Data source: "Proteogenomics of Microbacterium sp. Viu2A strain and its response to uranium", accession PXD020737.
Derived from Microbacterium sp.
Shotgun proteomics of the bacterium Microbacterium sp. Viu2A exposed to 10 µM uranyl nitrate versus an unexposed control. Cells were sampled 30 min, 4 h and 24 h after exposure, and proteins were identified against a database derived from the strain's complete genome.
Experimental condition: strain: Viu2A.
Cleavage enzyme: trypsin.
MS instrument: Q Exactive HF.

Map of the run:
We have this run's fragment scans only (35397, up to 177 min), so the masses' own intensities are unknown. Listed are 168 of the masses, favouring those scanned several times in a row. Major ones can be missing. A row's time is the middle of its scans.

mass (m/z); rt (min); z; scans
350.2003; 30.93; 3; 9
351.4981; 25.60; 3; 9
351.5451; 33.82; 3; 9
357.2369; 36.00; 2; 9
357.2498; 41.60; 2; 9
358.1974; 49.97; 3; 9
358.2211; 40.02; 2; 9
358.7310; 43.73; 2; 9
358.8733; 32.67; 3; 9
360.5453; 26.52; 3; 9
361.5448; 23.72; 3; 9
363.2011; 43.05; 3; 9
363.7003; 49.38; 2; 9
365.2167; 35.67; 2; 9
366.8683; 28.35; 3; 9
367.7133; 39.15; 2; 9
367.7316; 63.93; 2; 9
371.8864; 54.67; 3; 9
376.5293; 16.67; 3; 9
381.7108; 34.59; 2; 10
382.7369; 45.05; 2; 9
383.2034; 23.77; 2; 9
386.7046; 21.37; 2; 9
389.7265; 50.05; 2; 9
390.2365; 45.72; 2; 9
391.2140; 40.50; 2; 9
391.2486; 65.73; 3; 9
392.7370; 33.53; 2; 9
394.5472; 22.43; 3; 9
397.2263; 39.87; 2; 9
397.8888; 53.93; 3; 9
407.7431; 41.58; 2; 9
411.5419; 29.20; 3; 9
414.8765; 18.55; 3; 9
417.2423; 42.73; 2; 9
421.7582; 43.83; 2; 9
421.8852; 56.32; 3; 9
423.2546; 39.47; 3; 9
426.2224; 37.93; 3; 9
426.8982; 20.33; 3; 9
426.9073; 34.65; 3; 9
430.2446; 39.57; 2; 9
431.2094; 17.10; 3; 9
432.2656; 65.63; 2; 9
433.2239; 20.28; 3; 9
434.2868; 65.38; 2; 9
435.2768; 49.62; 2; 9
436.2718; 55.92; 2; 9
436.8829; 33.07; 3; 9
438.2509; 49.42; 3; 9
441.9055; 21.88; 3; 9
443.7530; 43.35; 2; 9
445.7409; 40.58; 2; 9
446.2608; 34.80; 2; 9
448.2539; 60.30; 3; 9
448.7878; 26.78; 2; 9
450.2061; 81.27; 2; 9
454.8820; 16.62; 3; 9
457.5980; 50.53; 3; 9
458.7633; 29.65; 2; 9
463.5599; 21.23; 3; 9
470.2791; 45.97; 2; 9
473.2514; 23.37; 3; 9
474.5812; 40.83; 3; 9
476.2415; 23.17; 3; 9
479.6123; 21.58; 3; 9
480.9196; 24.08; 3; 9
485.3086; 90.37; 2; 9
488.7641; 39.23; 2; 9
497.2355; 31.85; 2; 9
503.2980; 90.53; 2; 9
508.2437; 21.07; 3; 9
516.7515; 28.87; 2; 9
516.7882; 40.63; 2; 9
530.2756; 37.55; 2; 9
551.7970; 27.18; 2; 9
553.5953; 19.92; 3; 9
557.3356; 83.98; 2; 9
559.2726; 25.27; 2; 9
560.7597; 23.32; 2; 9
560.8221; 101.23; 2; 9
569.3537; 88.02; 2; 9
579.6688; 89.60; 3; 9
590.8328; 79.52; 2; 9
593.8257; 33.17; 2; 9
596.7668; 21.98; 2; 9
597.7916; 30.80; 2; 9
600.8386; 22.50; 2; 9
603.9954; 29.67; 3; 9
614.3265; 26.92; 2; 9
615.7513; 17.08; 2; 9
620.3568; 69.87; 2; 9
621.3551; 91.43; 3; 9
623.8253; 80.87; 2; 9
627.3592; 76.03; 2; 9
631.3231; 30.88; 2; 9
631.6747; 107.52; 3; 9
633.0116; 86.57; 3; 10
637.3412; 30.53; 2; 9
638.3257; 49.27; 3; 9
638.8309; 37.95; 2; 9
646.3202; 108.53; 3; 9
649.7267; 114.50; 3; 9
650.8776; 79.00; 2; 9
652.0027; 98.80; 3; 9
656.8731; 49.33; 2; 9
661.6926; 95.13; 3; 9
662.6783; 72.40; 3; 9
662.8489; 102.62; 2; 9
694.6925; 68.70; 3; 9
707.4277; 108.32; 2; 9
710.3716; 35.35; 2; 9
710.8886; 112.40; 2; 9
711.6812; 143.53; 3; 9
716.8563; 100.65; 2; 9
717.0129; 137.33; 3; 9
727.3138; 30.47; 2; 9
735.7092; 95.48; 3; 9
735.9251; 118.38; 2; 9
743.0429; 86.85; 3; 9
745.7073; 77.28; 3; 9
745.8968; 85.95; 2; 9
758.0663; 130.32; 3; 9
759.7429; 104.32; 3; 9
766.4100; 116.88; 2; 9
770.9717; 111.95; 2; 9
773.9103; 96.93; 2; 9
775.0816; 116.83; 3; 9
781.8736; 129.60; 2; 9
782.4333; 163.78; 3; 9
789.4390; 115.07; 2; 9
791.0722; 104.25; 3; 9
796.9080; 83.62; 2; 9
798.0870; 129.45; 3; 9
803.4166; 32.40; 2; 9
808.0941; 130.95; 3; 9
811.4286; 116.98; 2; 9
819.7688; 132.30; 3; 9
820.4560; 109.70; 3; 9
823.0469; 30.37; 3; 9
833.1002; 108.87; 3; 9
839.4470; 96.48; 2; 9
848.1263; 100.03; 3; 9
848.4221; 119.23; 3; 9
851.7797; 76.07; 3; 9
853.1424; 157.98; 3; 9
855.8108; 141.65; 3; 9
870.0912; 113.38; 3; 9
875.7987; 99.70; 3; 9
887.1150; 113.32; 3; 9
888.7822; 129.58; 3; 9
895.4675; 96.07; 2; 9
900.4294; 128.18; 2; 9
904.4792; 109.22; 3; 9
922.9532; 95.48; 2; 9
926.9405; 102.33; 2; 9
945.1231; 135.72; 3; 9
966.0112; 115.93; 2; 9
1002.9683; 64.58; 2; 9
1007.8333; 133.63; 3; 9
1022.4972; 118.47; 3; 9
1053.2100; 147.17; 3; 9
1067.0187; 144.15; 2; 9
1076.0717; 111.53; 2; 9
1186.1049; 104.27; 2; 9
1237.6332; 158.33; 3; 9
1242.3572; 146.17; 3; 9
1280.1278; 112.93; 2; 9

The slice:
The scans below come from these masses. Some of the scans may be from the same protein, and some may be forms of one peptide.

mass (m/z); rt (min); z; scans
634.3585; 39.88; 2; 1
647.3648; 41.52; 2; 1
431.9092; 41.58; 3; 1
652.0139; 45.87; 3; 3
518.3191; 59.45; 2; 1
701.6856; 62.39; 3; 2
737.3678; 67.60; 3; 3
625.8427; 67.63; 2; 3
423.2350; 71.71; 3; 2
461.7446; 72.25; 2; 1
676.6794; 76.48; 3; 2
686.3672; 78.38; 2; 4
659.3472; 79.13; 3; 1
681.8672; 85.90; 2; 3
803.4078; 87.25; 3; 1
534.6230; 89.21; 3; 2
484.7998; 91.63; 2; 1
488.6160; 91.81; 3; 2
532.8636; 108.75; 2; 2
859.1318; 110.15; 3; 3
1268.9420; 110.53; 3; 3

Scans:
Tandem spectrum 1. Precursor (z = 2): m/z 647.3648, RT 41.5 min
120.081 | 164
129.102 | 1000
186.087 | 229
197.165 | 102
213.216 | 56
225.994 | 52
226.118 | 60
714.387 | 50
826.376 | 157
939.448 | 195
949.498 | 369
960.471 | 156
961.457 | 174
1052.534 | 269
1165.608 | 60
Ions assigned:
1052.534,y10
186.087,GGA internal
939.448,y9
826.376,y8
1165.608,y11
Putative peptide: KIIIDTYGGASR
How sure: highly likely

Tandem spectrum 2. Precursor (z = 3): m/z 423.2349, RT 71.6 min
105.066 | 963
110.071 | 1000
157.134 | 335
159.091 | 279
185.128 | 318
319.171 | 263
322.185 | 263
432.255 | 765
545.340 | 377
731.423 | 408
Ions assigned:
110.071,Imm-H
432.255,y4
731.423,y6
545.340,y5
157.134,AL-CO internal
185.128,AL internal
159.091,Imm-W
322.185,ALH internal
319.171,y3
Putative peptide: SQALHWLIGSR
How sure: highly likely

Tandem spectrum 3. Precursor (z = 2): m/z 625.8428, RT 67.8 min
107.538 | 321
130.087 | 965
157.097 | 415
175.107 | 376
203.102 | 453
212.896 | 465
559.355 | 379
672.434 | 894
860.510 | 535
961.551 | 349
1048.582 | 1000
Ions assigned:
1048.582,y10
672.434,y6
860.510,y8
203.102,b2
559.355,y5
175.107,a2
961.551,y9
Putative peptide: TTSTGMIVTALR
How sure: highly likely

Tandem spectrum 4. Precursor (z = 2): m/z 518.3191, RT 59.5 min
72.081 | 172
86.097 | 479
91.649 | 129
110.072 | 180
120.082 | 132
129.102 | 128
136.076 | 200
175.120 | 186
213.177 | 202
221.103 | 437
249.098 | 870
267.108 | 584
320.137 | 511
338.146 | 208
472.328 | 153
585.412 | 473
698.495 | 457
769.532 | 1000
Ions assigned:
769.532,y7
249.098,b2-H2O
267.108,b2
320.137,b3-H2O
86.097,Imm-L/I
585.412,y5
698.495,y6
338.146,b3
175.120,y1
110.072,Imm-H
472.328,y4
Putative peptide: EHAIILALR
How sure: almost certain

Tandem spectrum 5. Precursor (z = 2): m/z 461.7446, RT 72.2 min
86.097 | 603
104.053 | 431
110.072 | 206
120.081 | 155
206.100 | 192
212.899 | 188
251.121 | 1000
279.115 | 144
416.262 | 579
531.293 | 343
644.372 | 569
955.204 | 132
Ions assigned:
251.121,a2
86.097,Imm-L/I
416.262,y4
644.372,y6
104.053,Imm-M
531.293,y5
120.081,Imm-F
279.115,b2
Putative peptide: MFLDAGIR
How sure: highly likely

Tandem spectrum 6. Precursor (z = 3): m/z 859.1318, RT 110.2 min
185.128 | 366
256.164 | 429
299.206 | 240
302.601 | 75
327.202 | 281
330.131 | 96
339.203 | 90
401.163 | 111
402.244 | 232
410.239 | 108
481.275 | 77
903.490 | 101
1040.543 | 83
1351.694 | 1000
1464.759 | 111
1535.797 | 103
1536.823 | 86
Ions assigned:
1351.694,y12
256.164,b3
185.128,b2
327.202,b4
299.206,a4
402.244,y3
401.163,AVDD internal
1464.759,y13
1535.797,y14
903.490,y8
330.131,VDD internal
1040.543,b11
Putative peptide: LAAAITAVDDVALPVDHTLTADLNR
How sure: highly likely

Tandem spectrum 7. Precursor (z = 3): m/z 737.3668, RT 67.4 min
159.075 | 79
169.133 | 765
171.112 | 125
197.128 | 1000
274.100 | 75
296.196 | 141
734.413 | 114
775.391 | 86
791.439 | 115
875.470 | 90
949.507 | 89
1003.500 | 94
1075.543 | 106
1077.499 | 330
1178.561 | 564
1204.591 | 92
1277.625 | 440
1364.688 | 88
Ions assigned:
791.439,y7
734.413,y6
875.470,y8-NH3
949.507,y9
1364.688,y13
159.075,b2
274.100,b3
Putative peptide: SADTTELKTAENGTGPFTLTR
How sure: highly likely

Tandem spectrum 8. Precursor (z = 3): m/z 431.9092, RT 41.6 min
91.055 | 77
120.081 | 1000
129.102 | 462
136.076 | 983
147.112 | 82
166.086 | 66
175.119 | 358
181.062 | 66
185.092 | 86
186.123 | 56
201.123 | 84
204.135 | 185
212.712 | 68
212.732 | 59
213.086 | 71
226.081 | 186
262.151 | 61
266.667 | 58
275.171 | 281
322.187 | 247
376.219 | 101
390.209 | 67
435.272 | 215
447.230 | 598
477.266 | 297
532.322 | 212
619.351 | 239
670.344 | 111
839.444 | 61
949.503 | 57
Ions assigned:
136.076,Imm-Y
447.230,y5
175.119,y1
390.209,y4
262.151,y2
Putative peptide: KIIIDTYGGASR
How sure: highly likely
Another precursor seems to contribute: TDKPDLFTTAGK/3 at m/z 431.89, with y1 147.112, y2 204.135, y3 275.171, y4 376.219, y5 477.266, b6 670.344, y9 949.503

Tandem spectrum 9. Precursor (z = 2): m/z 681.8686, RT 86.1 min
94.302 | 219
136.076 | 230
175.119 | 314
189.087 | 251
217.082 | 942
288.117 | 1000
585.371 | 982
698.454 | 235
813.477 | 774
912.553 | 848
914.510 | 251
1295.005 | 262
Ions assigned:
288.117,b3
585.371,y5
217.082,b2
912.553,y8
813.477,y7
175.119,y1
189.087,a2
698.454,y6
136.076,Imm-Y
Putative peptide: TDAYVDIPTIVR
How sure: almost certain

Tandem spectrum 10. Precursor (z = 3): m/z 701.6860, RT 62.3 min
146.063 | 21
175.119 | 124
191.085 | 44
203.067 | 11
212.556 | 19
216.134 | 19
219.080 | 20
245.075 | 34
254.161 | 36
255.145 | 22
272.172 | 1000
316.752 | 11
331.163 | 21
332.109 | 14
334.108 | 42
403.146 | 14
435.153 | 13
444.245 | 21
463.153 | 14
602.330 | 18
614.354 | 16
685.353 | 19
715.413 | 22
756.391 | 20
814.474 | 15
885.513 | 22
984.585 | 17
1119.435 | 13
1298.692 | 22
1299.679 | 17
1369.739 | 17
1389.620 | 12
Ions assigned:
272.172,y2
175.119,y1
191.085,a2
334.108,b3
254.161,y2-H2O
245.075,DE internal
885.513,y8
715.413,y6
255.145,y2-NH3
444.245,LSKD internal
331.163,SKD internal
219.080,b2
216.134,SK internal
602.330,y5
984.585,y9
814.474,y7
463.153,b4
403.146,SDEA internal
332.109,SDE internal
435.153,a4
203.067,SD internal
Putative peptide: MSDEAGGDDKLVAVLSKDPR
How sure: almost certain

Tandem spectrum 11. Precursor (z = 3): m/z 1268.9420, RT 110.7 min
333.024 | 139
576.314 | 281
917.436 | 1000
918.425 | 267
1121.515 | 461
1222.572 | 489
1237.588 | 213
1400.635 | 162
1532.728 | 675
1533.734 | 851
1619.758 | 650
Ions assigned:
917.436,y8
1533.734,y14 isotope
1532.728,y14
1619.758,y15
1222.572,y11
1121.515,y10
576.314,y5
1237.588,b11
1400.635,b12
Putative peptide: LVSEDHAADWLYNGETITAVSPNVTGFPEDSINSR
How sure: about even

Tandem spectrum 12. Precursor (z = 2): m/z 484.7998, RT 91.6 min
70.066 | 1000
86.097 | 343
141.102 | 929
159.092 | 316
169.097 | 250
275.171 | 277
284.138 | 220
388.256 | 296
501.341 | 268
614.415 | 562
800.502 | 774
Ions assigned:
70.066,Imm-P
141.102,a2
800.502,y7
614.415,y6
86.097,Imm-L/I
159.092,Imm-W
388.256,y4
275.171,y3
501.341,y5
169.097,b2
284.138,PW internal
Putative peptide: APWLLLGAK
How sure: almost certain

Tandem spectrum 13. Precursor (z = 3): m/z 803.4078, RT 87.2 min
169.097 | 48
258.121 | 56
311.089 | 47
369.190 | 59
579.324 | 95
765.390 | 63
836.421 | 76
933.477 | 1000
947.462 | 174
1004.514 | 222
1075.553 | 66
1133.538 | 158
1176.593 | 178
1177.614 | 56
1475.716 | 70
Ions assigned:
933.477,y9
1004.514,y10
1176.593,y12
947.462,b10
1133.538,b11
579.324,y5
836.421,y8
1475.716,b15
1075.553,y11
765.390,y7
258.121,AW internal
169.097,AP internal
Putative peptide: GVEHGPTPTAWVTAAPAADFSAVR
How sure: highly likely

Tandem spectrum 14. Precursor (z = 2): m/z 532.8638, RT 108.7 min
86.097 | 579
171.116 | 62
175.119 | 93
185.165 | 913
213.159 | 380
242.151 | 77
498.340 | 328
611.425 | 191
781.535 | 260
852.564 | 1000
Ions assigned:
852.564,y8
185.165,a2
86.097,Imm-L/I
213.159,b2
498.340,y4
781.535,y7
611.425,y5
175.119,y1
242.151,AGL internal
Putative peptide: LVAGLLPLLR
How sure: almost certain

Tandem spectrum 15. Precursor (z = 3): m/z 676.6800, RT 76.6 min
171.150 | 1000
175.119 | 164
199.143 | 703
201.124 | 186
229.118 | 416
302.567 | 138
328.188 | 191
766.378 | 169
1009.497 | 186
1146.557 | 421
Ions assigned:
171.150,a2
199.143,b2
1146.557,y9
229.118,VE internal
328.188,b3
201.124,VE-CO internal
1009.497,y8
175.119,y1
Putative peptide: VVEVAPGMVHTEEFTLNR
How sure: highly likely

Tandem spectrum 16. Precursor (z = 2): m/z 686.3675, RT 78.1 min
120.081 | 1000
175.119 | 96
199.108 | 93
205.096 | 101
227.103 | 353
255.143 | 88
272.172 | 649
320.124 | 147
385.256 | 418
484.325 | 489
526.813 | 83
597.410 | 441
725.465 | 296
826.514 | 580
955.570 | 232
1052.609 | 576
Ions assigned:
120.081,Imm-F
272.172,y2
826.514,y7
1052.609,y9
484.325,y4
597.410,y5
385.256,y3
227.103,PE internal
725.465,y6
320.124,b3
205.096,b2
175.119,y1
199.108,PE-CO internal
255.143,y2-NH3
526.813,y9^2+
Putative peptide: FGDPETQIVLPR
How sure: almost certain

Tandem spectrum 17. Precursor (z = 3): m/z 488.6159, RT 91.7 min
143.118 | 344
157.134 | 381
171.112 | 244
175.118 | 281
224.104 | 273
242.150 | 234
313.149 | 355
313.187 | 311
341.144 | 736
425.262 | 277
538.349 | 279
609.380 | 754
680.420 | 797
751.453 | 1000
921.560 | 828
Ions assigned:
751.453,y7
921.560,y9
680.420,y6
609.380,y5
341.144,b4-H2O
143.118,IG-CO internal
313.187,AAIG internal
175.118,y1
538.349,y4
425.262,y3
171.112,IG internal
242.150,AIG internal
Putative peptide: ESAAAIGLAAAILHR
How sure: almost certain

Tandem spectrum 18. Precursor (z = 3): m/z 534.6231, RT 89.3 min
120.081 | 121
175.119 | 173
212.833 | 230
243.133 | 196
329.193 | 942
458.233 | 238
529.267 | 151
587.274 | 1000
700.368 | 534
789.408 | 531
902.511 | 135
Ions assigned:
587.274,y5
329.193,y3
700.368,y6
789.408,b7
458.233,y4
243.133,LE internal
175.119,y1
902.511,b8
120.081,Imm-F
Putative peptide: FLKDVADILEEPGR
How sure: highly likely

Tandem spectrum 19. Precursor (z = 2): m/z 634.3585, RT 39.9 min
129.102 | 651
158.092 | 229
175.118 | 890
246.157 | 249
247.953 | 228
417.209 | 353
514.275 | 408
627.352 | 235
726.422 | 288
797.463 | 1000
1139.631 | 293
Ions assigned:
797.463,y8
175.118,y1
514.275,y5
1139.631,y11
726.422,y7
246.157,y2
627.352,y6
158.092,y1-NH3
Putative peptide: KNDLAVLGPNAR
How sure: almost certain

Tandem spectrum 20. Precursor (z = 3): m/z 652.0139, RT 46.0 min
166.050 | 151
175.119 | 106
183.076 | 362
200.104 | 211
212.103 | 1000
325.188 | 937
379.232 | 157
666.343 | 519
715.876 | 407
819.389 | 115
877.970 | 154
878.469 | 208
Ions assigned:
212.103,PN internal
325.188,PNL internal
666.343,y14^2+
715.876,y15^2+
183.076,b2-NH3
200.104,b2
878.469,y18^2+ isotope
877.970,y18^2+
175.119,y1
Putative peptide: AQPNLVGYGAAPTSAGRPAR
How sure: about even

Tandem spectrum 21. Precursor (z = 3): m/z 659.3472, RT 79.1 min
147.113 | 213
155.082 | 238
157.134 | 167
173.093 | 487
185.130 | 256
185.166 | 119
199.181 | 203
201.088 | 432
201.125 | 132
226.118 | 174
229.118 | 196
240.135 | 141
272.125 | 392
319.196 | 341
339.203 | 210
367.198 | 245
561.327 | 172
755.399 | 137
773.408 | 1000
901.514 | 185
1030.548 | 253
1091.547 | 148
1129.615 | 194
Ions assigned:
773.408,y7
173.093,a2
201.088,b2
272.125,b3
319.196,y3
185.130,AL internal
1030.548,y9
367.198,b4-H2O
147.113,y1
229.118,VE internal
1129.615,y10
561.327,y5
157.134,AL-CO internal
755.399,y7-H2O
201.125,y2-NH3
Putative peptide: EAALVESFVEKPDLETAK
How sure: almost certain

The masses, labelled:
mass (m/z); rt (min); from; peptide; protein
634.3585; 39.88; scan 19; KNDLAVLGPNAR; Sugar phosphate nucleotidyltransferase (A0ACD4B9V6)
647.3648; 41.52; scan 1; KIIIDTYGGASR; metK
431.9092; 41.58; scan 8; KIIIDTYGGASR; metK
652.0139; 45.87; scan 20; AQPNLVGYGAAPTSAGRPAR (uncertain); Dihydrolipoamide acetyltransferase component of pyruvate dehydrogenase complex (A0AAD3X6L9), if the peptide is right
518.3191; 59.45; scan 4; EHAIILALR; purD
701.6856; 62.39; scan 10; MSDEAGGDDKLVAVLSKDPR; Inorganic diphosphatase (A0ACD4B822)
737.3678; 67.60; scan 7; SADTTELKTAENGTGPFTLTR; ABC transporter substrate-binding protein (A0AAD3ZZX5)
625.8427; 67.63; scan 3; TTSTGMIVTALR; murC
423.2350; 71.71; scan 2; SQALHWLIGSR; murC
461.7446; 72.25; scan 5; MFLDAGIR; murC
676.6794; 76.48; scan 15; VVEVAPGMVHTEEFTLNR; SDR family oxidoreductase (A0ACD4B2B6)
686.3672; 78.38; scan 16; FGDPETQIVLPR; purD
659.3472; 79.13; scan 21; EAALVESFVEKPDLETAK; Sugar phosphate nucleotidyltransferase (A0ACD4B9V6)
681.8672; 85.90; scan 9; TDAYVDIPTIVR; metK
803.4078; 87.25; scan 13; GVEHGPTPTAWVTAAPAADFSAVR; 4-amino-4-deoxychorismate lyase (A0A4Y4B5S8)
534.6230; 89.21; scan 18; FLKDVADILEEPGR; Dihydrolipoamide acetyltransferase component of pyruvate dehydrogenase complex (A0AAD3X6L9)
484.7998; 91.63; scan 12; APWLLLGAK; 4-amino-4-deoxychorismate lyase (A0A4Y4B5S8)
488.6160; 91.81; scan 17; ESAAAIGLAAAILHR; Sugar phosphate nucleotidyltransferase (A0ACD4B9V6)
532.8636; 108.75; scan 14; LVAGLLPLLR; SDR family oxidoreductase (A0ACD4B2B6)
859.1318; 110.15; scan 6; LAAAITAVDDVALPVDHTLTADLNR; 4-amino-4-deoxychorismate lyase (A0A4Y4B5S8)
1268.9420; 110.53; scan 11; LVSEDHAADWLYNGETITAVSPNVTGFPEDSINSR (uncertain); ABC transporter substrate-binding protein (A0AAD3ZZX5), if the peptide is right

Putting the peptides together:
- Scans 1, 8 and 9: 2 peptides of Methionine adenosyltransferase (metK, A0ACD4BAM5, Microbacterium maritypicum). These scans cover residues 60-71 and 258-269 of its 397 residues.
- Scans 2, 3 and 5: 3 peptides of UDP-N-acetylmuramate--L-alanine ligase (murC, A0AAD3X627, Microbacterium maritypicum). These scans cover residues 33-40, 104-114 and 126-137 of its 466 residues.
- Scans 4 and 16: 2 peptides of Phosphoribosylamine--glycine ligase (purD, A0A4Y4B4H3, Microbacterium maritypicum). These scans cover residues 12-20 and 287-298 of its 425 residues.
- Scans 6, 12 and 13: 3 peptides of 4-amino-4-deoxychorismate lyase (MLI01_05220, A0A4Y4B5S8, Microbacterium maritypicum). These scans cover residues 111-134, 155-163 and 263-287 of its 294 residues.
- Scans 14 and 15: 2 peptides of SDR family oxidoreductase (NMQ05_11115, A0ACD4B2B6, Microbacterium maritypicum). These scans cover residues 113-122 and 176-193 of its 260 residues.
- Scans 17, 19 and 21: 3 peptides of Sugar phosphate nucleotidyltransferase (NMQ05_06225, A0ACD4B9V6, Microbacterium maritypicum). These scans cover residues 92-106, 174-191 and 298-309 of its 371 residues.